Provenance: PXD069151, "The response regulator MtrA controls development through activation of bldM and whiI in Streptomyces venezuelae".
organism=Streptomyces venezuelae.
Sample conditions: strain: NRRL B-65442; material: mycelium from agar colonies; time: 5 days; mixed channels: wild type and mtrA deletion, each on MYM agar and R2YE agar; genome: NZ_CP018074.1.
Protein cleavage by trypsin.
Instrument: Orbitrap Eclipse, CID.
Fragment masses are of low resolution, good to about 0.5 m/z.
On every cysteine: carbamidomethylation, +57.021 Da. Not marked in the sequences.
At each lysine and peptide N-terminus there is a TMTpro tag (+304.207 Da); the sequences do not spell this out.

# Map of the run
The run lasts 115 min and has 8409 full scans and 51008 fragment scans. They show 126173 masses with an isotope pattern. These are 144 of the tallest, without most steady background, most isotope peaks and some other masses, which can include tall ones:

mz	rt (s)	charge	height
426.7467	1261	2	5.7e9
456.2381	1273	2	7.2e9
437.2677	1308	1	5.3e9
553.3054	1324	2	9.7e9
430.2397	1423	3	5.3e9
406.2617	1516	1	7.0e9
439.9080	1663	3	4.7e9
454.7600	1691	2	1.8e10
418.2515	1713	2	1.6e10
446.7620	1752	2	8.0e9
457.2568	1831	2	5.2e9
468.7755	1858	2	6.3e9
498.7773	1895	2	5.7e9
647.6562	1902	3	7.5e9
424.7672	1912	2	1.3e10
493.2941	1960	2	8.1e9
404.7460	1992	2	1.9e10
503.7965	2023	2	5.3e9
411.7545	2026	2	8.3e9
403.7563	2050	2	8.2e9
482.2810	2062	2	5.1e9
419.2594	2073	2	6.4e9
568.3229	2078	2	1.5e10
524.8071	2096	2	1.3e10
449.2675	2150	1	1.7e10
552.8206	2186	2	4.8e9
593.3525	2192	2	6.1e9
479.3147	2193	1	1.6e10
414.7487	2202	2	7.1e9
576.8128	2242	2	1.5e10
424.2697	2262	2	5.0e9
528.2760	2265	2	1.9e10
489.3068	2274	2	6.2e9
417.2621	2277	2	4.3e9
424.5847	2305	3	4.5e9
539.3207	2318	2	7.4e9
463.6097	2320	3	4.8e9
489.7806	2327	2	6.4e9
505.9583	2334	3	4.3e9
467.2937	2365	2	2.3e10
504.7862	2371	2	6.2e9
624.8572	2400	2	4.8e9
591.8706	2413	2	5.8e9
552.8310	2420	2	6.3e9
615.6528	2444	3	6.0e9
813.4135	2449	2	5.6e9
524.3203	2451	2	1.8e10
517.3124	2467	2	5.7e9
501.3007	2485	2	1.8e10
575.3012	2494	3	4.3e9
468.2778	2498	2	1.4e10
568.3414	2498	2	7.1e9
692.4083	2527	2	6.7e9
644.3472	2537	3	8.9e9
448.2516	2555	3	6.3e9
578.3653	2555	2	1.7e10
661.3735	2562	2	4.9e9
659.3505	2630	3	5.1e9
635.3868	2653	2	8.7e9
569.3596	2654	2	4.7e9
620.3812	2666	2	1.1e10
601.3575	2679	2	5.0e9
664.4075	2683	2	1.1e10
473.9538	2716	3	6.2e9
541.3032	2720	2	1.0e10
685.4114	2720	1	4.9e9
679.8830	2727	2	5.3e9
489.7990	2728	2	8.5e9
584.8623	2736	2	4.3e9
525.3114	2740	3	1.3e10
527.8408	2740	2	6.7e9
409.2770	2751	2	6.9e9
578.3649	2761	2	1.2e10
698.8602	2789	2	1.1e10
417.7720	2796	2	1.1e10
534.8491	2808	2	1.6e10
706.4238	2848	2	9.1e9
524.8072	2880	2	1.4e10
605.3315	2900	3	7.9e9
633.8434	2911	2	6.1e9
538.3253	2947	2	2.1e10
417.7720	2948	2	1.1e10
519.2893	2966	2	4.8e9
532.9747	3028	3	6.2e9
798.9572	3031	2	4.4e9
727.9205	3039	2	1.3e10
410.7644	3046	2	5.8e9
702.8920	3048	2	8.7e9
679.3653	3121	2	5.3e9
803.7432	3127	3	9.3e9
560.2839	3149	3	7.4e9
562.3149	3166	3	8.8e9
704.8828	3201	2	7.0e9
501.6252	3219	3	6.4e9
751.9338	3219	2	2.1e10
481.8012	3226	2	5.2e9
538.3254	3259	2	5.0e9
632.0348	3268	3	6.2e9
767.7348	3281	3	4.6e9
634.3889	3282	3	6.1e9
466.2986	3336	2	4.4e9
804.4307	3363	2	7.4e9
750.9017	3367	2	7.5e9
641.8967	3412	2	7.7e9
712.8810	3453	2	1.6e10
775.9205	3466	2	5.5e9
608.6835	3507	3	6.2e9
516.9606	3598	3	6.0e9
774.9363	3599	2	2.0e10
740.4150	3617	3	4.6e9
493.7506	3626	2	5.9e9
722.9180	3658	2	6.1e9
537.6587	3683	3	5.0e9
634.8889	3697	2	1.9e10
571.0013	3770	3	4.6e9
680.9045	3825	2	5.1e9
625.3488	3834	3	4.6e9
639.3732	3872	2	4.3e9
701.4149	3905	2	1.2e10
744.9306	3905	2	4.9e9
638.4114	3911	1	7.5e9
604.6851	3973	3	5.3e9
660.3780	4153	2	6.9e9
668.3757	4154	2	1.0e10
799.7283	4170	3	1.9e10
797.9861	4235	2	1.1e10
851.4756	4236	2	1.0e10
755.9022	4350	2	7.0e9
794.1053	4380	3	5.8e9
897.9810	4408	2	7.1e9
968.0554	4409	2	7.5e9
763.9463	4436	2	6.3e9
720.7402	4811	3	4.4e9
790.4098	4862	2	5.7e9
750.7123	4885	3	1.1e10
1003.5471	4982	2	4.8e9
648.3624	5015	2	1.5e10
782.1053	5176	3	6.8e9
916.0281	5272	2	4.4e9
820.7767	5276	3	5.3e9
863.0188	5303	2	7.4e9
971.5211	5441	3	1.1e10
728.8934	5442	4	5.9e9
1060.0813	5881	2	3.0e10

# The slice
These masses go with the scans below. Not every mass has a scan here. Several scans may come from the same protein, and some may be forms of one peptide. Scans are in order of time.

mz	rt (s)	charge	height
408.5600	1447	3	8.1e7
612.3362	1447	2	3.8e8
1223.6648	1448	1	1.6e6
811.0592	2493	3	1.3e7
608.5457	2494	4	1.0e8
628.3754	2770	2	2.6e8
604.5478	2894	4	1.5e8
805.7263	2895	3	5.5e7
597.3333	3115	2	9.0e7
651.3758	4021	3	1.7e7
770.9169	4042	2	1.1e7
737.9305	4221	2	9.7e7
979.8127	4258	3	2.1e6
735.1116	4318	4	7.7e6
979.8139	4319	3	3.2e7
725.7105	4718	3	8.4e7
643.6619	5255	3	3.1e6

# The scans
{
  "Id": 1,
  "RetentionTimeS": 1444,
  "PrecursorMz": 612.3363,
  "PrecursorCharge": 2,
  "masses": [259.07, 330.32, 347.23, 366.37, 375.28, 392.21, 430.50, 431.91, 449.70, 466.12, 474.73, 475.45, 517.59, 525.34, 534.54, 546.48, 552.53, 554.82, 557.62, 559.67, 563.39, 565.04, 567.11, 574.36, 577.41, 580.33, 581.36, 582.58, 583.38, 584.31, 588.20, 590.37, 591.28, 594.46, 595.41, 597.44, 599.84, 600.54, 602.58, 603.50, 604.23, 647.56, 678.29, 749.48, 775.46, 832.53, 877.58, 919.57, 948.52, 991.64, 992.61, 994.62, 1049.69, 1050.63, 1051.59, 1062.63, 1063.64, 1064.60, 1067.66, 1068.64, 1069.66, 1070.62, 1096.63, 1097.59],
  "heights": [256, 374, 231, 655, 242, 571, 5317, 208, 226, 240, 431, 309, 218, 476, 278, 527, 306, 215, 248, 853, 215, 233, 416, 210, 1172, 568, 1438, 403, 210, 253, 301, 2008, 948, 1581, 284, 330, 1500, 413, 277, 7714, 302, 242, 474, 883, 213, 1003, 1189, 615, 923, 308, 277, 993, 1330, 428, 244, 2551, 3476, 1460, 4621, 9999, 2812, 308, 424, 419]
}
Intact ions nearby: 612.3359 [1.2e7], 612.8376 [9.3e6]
Fragment matches: 330.32 is y3-NH3, 347.23 is y3, 475.45 is y4, 546.48 is y5, 577.41 is b3, 603.50 is precursor-H2O(2+), 647.56 is y6, 749.48 is b5, 775.46 is y7, 832.53 is y8, 877.58 is b6, 948.52 is b7, 1049.69 is b8, 1050.63 is b8+i
Match: SGQTAQATR (firm)
From: Tetratricopeptide repeat protein (DEJ46_29940, A0A5P2AYH1)

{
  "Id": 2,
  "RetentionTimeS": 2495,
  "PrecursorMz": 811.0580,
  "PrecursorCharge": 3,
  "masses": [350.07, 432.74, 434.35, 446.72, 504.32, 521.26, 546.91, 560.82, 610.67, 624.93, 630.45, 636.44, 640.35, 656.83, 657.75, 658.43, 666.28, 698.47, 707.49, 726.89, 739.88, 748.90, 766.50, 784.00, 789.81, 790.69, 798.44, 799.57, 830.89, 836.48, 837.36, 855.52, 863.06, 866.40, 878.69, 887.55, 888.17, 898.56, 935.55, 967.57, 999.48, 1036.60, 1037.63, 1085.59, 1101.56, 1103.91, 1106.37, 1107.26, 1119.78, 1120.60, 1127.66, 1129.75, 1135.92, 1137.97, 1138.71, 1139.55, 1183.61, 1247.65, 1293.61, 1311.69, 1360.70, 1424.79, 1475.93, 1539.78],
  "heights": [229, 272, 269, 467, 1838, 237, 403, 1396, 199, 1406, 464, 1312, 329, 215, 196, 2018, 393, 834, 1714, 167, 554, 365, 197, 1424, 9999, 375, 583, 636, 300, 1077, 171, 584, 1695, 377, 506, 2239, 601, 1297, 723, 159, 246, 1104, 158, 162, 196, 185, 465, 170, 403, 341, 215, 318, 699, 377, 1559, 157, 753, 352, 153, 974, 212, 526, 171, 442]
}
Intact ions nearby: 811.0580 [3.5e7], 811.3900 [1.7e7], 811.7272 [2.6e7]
Fragment matches: 434.35 is b1, 446.72 is b5(2+), 504.32 is b6(2+) or b2-NH3, 560.82 is b7(2+), 624.93 is b8(2+), 630.45 is a3, 636.44 is y5, 640.35 is b3-H2O, 658.43 is b3, 698.47 is b9(2+), 707.49 is y6, 748.90 is b10(2+), 789.81 is b11-H2O(2+), 798.44 is b11(2+), 836.48 is y7, 837.36 is y7+i, 863.06 is b12(2+), 878.69 is y15-H2O(2+), 887.55 is y15(2+), 898.56 is b13(2+), 935.55 is y8, 999.48 is y17(2+), 1036.60 is y9, 1037.63 is y9+i, 1183.61 is y10, 1311.69 is y11, 1424.79 is y12, 1539.78 is y13
Match: ESHPHDIQM[Oxidation]TVEAPNYSR (firm)
From: Inosine-5'-monophosphate dehydrogenase (guaB, A0A5P2BEJ5)

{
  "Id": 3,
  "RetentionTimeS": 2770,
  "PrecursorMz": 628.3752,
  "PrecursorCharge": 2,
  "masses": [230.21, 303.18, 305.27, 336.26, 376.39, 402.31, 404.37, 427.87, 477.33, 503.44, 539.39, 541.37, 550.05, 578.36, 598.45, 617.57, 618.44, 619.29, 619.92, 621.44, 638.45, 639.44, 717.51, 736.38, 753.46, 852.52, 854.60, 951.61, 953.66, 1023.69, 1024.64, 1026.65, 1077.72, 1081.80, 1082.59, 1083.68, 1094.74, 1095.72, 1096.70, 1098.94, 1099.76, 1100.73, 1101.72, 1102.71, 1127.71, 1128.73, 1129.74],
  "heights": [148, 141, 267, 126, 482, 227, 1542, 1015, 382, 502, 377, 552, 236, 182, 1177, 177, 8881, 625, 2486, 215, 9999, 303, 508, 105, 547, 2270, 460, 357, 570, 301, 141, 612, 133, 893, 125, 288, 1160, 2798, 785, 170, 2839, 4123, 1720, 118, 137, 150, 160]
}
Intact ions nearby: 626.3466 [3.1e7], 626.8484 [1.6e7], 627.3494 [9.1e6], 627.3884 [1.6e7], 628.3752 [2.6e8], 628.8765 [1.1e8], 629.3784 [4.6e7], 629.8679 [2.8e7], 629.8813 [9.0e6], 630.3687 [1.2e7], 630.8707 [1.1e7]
Fragment matches: 376.39 is a1, 402.31 is y3, 404.37 is b1, 427.87 is b5(2+), 477.33 is b6(2+), 503.44 is b2, 539.39 is y4, 541.37 is b7(2+), 618.44 is b3, 619.29 is b3+i, 621.44 is y5-NH3, 638.45 is y5, 639.44 is y5+i, 717.51 is b4, 753.46 is y6, 852.52 is y7, 854.60 is b5, 953.66 is b6, 1081.80 is b7
Match: VVDVHVQR (firm)
From: Transcriptional regulatory protein CseB (DEJ47_21285, A0A5P2BDU2)

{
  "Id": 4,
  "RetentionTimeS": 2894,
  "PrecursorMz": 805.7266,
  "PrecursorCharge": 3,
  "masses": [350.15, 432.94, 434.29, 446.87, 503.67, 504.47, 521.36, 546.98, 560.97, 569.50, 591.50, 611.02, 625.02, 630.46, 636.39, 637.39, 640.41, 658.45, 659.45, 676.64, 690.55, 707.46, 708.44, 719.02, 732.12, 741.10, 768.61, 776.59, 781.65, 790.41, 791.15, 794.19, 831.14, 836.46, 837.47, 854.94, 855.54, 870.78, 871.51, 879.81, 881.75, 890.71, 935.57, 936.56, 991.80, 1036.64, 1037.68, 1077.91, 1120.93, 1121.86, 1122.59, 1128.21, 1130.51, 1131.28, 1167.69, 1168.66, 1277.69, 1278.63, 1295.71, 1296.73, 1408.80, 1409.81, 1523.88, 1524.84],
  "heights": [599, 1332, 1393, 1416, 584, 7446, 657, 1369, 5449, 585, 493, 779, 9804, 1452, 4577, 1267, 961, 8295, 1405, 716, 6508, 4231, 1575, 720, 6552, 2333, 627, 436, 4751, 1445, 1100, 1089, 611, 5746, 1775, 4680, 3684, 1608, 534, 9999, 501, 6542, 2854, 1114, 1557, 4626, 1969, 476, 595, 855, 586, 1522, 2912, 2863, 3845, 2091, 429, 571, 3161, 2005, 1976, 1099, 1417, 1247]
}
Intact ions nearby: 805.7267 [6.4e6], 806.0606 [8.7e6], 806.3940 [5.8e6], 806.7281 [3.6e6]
Against scan 2, the neutral mass is about 15.99 Da lighter. Recurring here: scan 2's b5(2+), b7(2+), b8(2+), y5, y6, y7, y8 and y9. Moved by the same mass, divided by the ion's charge: that scan's b9(2+) to 690.55, b10(2+) to 741.10, b11(2+) to 790.41, b12(2+) to 854.94, b13(2+) to 890.71.
Fragment matches: 434.29 is b1, 446.87 is b5(2+), 504.47 is b6(2+), 560.97 is b7(2+), 625.02 is b8(2+), 630.46 is a3, 636.39 is y5, 637.39 is y5+i, 640.41 is b3-H2O, 658.45 is b3, 659.45 is b3+i, 690.55 is b9(2+), 707.46 is y6, 708.44 is y6+i, 719.02 is b16(3+), 732.12 is b10-H2O(2+), 741.10 is b10(2+), 781.65 is b11-H2O(2+), 790.41 is b11(2+), 831.14 is y14(2+), 836.46 is y7, 837.47 is y7+i, 854.94 is b12(2+), 879.81 is y15(2+), 881.75 is b13-H2O(2+), 890.71 is b13(2+), 935.57 is y8, 936.56 is y8+i, 991.80 is y17(2+), 1036.64 is y9, 1037.68 is y9+i, 1077.91 is b16(2+), 1167.69 is y10, 1168.66 is y10+i, 1277.69 is y11-H2O, 1278.63 is y11-NH3, 1295.71 is y11, 1296.73 is y11+i, 1408.80 is y12, 1409.81 is y12+i, 1523.88 is y13, 1524.84 is y13+i
Match: ESHPHDIQMTVEAPNYSR (firm)
From: Inosine-5'-monophosphate dehydrogenase (guaB, A0A5P2BEJ5)

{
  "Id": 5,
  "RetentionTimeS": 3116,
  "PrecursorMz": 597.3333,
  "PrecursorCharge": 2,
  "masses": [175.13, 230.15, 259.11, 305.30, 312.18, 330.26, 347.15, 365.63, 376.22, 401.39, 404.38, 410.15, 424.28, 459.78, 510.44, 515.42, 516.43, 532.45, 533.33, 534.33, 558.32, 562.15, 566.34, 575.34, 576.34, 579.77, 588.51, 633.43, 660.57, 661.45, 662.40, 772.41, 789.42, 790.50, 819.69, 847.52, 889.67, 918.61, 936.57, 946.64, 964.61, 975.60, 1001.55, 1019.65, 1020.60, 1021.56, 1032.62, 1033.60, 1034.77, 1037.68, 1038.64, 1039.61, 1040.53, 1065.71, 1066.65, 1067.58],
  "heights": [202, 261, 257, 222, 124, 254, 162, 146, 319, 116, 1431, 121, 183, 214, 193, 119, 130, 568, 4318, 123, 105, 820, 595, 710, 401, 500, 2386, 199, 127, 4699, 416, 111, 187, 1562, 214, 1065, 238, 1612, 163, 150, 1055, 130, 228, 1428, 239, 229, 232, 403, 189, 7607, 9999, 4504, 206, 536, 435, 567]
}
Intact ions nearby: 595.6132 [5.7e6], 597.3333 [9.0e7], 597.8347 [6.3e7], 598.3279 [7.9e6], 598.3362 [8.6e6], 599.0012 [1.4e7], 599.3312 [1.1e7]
Fragment matches: 175.13 is y1, 330.26 is y3-NH3, 404.38 is b1, 532.45 is b2, 533.33 is y4, 534.33 is y4+i, 588.51 is precursor-H2O(2+), 661.45 is b3, 790.50 is y6, 847.52 is b4, 918.61 is b5, 1001.55 is b6-H2O, 1019.65 is b6, 1020.60 is b6+i
Match: VQEWATR (good)
From: Helicase ATP-binding domain-containing protein (DEJ47_14515, A0A5P2BAG6)

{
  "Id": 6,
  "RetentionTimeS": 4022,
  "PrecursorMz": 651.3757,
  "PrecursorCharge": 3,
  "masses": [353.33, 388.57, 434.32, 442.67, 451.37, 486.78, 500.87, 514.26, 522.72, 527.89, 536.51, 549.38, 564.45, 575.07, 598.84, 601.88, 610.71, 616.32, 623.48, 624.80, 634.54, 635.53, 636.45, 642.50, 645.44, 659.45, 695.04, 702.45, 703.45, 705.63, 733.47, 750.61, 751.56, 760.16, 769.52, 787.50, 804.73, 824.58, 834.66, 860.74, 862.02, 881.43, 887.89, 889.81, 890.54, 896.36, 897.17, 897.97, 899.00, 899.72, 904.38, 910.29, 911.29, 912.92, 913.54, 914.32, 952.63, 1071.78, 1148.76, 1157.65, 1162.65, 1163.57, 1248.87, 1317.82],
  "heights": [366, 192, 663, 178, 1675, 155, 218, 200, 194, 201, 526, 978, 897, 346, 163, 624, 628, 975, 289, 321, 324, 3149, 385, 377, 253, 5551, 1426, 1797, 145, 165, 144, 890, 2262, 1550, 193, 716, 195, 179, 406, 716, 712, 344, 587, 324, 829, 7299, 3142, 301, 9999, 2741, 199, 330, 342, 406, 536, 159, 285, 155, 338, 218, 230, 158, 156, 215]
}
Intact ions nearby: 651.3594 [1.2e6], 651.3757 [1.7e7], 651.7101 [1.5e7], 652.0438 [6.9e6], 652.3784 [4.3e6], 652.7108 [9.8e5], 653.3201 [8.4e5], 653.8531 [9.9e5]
Fragment matches: 353.33 is b3(2+), 451.37 is y1, 500.87 is b6(2+), 536.51 is b7(2+), 549.38 is b2, 564.45 is y2, 575.07 is y8(2+), 601.88 is b8(2+), 635.53 is y3, 636.45 is y3+i, 659.45 is b9(2+), 695.04 is b10(2+), 702.45 is y10(2+), 750.61 is y4, 751.56 is b11(2+), 760.16 is y11(2+), 787.50 is b4-NH3, 881.43 is y5, 952.63 is y6, 1148.76 is y8, 1317.82 is b9
Match: EDRVPVAMDALK (firm)
From: Tryptophan 2,3-dioxygenase (kynA, A0A5P2AYR9)

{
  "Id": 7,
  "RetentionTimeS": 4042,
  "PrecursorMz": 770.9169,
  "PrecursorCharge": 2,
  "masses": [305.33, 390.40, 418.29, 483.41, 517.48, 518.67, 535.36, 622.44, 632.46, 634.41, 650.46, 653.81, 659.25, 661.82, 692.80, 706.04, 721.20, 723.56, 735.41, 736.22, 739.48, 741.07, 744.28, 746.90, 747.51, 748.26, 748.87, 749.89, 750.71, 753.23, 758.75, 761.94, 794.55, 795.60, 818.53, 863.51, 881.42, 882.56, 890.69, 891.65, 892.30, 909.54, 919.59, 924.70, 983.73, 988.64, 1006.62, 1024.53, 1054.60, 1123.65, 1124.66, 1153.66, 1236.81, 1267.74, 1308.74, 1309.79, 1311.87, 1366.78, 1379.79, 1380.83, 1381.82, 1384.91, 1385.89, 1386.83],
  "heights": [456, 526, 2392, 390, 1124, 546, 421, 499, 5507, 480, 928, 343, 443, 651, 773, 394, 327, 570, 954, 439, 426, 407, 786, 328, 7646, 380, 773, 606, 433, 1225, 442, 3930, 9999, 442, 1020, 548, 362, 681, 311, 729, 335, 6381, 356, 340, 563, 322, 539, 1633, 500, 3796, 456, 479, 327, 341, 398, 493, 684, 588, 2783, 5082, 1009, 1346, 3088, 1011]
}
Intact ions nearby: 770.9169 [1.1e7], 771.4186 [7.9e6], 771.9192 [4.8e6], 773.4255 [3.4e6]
Fragment matches: 390.40 is a1, 418.29 is b1, 517.48 is b2, 535.36 is y5, 622.44 is y6, 632.46 is b3, 723.56 is y7, 747.51 is b4, 761.94 is precursor-H2O(2+), 794.55 is y8, 795.60 is y8+i, 818.53 is b5, 909.54 is y9, 919.59 is b6, 988.64 is b7-H2O, 1024.53 is y10, 1123.65 is y11, 1124.66 is y11+i, 1153.66 is b8, 1267.74 is b10, 1366.78 is b11
Match: LVDDATSFGGVR (firm)
From: Cystathionine gamma-lyase (DEJ47_18860, A0A5P2BM93)

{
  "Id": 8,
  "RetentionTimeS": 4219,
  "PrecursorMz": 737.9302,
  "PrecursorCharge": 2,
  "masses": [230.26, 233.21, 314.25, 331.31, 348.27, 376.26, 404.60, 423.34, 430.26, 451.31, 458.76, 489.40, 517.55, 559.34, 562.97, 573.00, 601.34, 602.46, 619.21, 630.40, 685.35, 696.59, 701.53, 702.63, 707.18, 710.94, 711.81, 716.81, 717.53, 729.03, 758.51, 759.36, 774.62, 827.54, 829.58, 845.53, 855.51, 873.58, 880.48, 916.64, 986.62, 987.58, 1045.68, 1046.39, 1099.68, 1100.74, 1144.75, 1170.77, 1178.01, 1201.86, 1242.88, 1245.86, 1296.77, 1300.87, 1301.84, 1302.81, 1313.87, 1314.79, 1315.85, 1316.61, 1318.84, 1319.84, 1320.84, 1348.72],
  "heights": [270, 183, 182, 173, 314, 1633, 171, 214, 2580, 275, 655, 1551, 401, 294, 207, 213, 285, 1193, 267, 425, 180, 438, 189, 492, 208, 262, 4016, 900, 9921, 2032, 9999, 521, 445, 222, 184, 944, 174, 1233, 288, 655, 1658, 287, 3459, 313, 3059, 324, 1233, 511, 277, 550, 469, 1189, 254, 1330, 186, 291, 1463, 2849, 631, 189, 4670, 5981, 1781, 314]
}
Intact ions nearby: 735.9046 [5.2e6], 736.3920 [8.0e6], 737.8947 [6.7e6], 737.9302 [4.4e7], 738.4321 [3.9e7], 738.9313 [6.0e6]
Fragment matches: 314.25 is y3-NH3, 331.31 is y3, 348.27 is a1, 376.26 is b1, 430.26 is y4, 489.40 is b2, 559.34 is y5, 602.46 is b3, 630.40 is y6, 717.53 is b4, 729.03 is precursor-H2O(2+), 758.51 is y8, 759.36 is y8+i, 774.62 is b5, 827.54 is b6-H2O, 845.53 is b6, 855.51 is y9-H2O, 873.58 is y9, 916.64 is b7, 986.62 is y10, 987.58 is y10+i, 1045.68 is b8, 1099.68 is y11, 1100.74 is y11+i, 1144.75 is b9, 1201.86 is b10, 1300.87 is b11, 1301.84 is b11+i
Match: ALLDGAAEVGVR (firm)
From: ATP-dependent helicase HrpB (hrpB, A0A5P2AWZ4)

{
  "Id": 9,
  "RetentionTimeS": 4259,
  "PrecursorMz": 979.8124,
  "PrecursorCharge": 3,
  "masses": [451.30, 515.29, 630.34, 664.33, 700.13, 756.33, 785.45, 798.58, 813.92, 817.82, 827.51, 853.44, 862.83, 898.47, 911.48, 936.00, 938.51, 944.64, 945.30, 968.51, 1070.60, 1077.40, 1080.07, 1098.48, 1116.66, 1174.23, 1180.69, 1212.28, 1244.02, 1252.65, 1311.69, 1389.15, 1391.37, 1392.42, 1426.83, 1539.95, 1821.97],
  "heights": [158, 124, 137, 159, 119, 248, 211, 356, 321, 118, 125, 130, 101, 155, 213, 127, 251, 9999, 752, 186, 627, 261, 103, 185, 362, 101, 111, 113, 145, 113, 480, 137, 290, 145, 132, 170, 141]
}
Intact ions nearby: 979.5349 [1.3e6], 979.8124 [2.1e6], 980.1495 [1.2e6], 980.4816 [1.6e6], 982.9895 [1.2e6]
Fragment matches: 756.33 is b13(2+), 785.45 is b5, 798.58 is y8, 813.92 is b14(2+), 911.48 is y19(2+), 1070.60 is b19(2+), 1077.40 is y22(2+), 1116.66 is b8, 1311.69 is y13, 1821.97 is y19
Match: SHAGQPSFPGGALDPEDGDPADGGLLR (good)
From: Coenzyme A pyrophosphatase (DEJ46_21515, A0A5P2AT26)

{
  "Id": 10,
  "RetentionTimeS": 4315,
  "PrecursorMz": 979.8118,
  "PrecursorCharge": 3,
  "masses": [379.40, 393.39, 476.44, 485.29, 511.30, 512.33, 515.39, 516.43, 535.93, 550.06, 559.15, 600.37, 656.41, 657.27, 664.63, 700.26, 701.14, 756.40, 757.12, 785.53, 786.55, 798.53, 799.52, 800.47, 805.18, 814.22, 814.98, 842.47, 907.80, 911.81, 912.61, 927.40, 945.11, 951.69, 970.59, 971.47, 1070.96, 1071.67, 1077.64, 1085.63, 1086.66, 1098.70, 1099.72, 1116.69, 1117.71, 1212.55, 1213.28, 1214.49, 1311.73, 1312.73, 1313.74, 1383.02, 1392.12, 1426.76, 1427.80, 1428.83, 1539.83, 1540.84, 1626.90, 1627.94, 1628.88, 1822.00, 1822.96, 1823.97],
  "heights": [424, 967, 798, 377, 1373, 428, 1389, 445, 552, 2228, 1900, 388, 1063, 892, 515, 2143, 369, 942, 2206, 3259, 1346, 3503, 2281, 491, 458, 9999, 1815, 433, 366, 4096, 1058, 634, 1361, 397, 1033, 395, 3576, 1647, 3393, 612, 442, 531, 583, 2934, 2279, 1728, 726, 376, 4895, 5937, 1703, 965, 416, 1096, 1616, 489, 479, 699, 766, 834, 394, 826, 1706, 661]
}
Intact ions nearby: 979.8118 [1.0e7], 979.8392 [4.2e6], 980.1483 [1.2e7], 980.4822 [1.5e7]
Same precursor as scan 9. Recurring here: that scan's b8, b13(2+), b14(2+), b19(2+), y8, y13, y19 and y19(2+).
Fragment matches: 393.39 is b5(2+), 485.29 is b7(2+), 511.30 is b2-H2O, 512.33 is b2-H2O+i, 515.39 is y5, 516.43 is y5+i, 550.06 is b8-H2O(2+), 559.15 is b8(2+), 600.37 is b3, 656.41 is y13(2+), 664.63 is b11(2+), 700.26 is b12(2+), 756.40 is b13(2+), 785.53 is b5, 786.55 is b5+i, 798.53 is y8, 799.52 is y8+i, 805.18 is b14-H2O(2+), 814.22 is b14(2+), 911.81 is y19(2+), 951.69 is b7-H2O, 970.59 is y10, 971.47 is y10+i, 1070.96 is b19(2+), 1085.63 is y11, 1086.66 is y11+i, 1098.70 is b8-H2O, 1099.72 is b8-NH3, 1116.69 is b8, 1117.71 is b8+i, 1212.55 is b22(2+), 1311.73 is y13, 1426.76 is y14, 1539.83 is y15, 1626.90 is b14, 1627.94 is b14+i, 1822.00 is y19
Match: SHAGQPSFPGGALDPEDGDPADGGLLR (firm)
From: Coenzyme A pyrophosphatase (DEJ46_21515, A0A5P2AT26)

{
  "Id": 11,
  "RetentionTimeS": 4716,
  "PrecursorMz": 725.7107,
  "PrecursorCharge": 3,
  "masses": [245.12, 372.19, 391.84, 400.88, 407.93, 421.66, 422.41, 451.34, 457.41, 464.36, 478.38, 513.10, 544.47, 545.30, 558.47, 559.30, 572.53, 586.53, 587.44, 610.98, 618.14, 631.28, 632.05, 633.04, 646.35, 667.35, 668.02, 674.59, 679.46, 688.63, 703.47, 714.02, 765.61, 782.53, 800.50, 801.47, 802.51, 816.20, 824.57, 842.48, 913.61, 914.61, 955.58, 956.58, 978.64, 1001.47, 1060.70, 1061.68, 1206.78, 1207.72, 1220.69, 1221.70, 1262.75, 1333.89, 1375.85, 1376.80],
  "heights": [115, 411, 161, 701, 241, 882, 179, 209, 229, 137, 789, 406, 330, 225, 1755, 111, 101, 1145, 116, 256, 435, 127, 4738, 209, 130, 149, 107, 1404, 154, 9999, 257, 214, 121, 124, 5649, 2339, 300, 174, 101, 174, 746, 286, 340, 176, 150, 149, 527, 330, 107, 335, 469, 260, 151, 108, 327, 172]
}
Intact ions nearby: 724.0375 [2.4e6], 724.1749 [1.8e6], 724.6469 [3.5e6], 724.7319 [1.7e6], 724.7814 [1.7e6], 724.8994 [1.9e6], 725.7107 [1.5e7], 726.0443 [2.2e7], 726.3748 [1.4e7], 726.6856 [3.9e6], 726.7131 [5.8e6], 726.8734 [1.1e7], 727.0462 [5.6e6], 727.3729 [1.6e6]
Fragment matches: 372.19 is b4(2+), 400.88 is y8(2+), 421.66 is b5(2+), 457.41 is y9(2+), 478.38 is b6(2+), 558.47 is b7(2+), 610.98 is y11(2+), 632.05 is b8(2+), 688.63 is b9(2+), 703.47 is y7, 800.50 is y8, 801.47 is y8+i, 842.48 is b5, 913.61 is y9, 914.61 is y9+i, 955.58 is b6, 956.58 is b6+i, 1060.70 is y10, 1061.68 is y10+i, 1220.69 is y11, 1221.70 is y11+i, 1262.75 is b8, 1375.85 is b9, 1376.80 is b9+i
Match: HEGDVLCFLPGTGEIAR (firm)
From: ATP-dependent helicase HrpB (hrpB, A0A5P2AWZ4)

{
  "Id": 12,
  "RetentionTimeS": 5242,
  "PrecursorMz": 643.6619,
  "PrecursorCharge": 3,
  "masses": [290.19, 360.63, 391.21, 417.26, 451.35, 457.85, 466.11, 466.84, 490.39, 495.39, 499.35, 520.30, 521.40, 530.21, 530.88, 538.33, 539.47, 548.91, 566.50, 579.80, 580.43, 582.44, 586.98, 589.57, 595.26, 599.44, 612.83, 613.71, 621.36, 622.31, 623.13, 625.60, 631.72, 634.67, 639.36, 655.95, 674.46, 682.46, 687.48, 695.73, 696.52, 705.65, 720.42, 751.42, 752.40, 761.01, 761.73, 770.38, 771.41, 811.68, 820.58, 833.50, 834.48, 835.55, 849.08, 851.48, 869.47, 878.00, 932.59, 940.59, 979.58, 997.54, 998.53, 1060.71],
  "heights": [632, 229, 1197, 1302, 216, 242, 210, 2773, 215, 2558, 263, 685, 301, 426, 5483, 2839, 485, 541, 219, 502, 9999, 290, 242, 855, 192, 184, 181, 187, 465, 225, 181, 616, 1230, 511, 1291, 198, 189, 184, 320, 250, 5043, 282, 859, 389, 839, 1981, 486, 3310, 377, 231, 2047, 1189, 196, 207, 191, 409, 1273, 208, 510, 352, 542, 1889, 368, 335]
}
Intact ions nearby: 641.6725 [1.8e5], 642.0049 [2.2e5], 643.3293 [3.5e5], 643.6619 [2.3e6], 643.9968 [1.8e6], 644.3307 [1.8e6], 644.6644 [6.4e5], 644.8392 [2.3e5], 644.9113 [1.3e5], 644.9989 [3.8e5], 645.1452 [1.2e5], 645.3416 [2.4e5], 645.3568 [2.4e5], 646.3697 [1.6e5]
Fragment matches: 290.19 is y2, 391.21 is y3, 417.26 is b5(2+), 466.84 is b6(2+), 495.39 is b7(2+), 499.35 is y9(2+), 520.30 is y4-H2O, 521.40 is y4-H2O+i, 530.88 is b8(2+), 538.33 is y4, 539.47 is y4+i, 548.91 is y10(2+), 580.43 is b9(2+), 621.36 is y5-H2O, 639.36 is y5, 696.52 is b11(2+), 720.42 is b4, 752.40 is y6-H2O, 761.01 is b12-H2O(2+), 770.38 is y6, 771.41 is y6+i, 820.58 is b13(2+), 833.50 is b5, 834.48 is b5+i, 851.48 is y7-H2O, 869.47 is y7, 878.00 is b14(2+), 932.59 is b6, 940.59 is y8, 997.54 is y9, 998.53 is y9+i, 1060.71 is b8
Match: DGDQLVGAVMTFTDR (firm)
From: Nickel transporter (DEJ48_20065, A0A5P2BY27)

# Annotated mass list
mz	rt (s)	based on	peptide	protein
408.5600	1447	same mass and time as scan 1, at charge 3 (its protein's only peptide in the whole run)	SGQTAQATR	Tetratricopeptide repeat protein (A0A5P2AYH1) (rests on one peptide)
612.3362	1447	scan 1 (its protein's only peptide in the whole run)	SGQTAQATR	Tetratricopeptide repeat protein (A0A5P2AYH1) (rests on one peptide)
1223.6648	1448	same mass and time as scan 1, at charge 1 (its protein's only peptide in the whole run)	SGQTAQATR	Tetratricopeptide repeat protein (A0A5P2AYH1) (rests on one peptide)
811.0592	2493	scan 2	ESHPHDIQM[Oxidation]TVEAPNYSR	guaB
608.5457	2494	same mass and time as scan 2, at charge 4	ESHPHDIQM[Oxidation]TVEAPNYSR	guaB
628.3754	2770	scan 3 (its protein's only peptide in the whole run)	VVDVHVQR	Transcriptional regulatory protein CseB (A0A5P2BDU2) (rests on one peptide)
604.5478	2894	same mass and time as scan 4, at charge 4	ESHPHDIQMTVEAPNYSR	guaB
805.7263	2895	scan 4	ESHPHDIQMTVEAPNYSR	guaB
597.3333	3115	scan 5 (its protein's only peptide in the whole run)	VQEWATR	Helicase ATP-binding domain-containing protein (A0A5P2BAG6) (rests on one peptide)
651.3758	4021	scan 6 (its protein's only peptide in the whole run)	EDRVPVAMDALK	kynA (rests on one peptide)
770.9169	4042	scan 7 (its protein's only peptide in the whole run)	LVDDATSFGGVR	Cystathionine gamma-lyase (A0A5P2BM93) (rests on one peptide)
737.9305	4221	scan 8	ALLDGAAEVGVR	hrpB
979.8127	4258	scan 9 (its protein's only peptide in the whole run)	SHAGQPSFPGGALDPEDGDPADGGLLR	Coenzyme A pyrophosphatase (A0A5P2AT26) (rests on one peptide)
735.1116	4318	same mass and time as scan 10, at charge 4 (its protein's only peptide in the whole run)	SHAGQPSFPGGALDPEDGDPADGGLLR	Coenzyme A pyrophosphatase (A0A5P2AT26) (rests on one peptide)
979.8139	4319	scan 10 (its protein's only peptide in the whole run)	SHAGQPSFPGGALDPEDGDPADGGLLR	Coenzyme A pyrophosphatase (A0A5P2AT26) (rests on one peptide)
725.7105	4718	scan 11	HEGDVLCFLPGTGEIAR	hrpB
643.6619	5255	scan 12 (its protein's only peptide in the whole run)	DGDQLVGAVMTFTDR	Nickel transporter (A0A5P2BY27) (rests on one peptide)

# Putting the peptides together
- Scans 8 and 11: 2 peptides of ATP-dependent helicase HrpB (hrpB, A0A5P2AWZ4). These scans cover residues 235-251 and 446-457 of its 853 residues.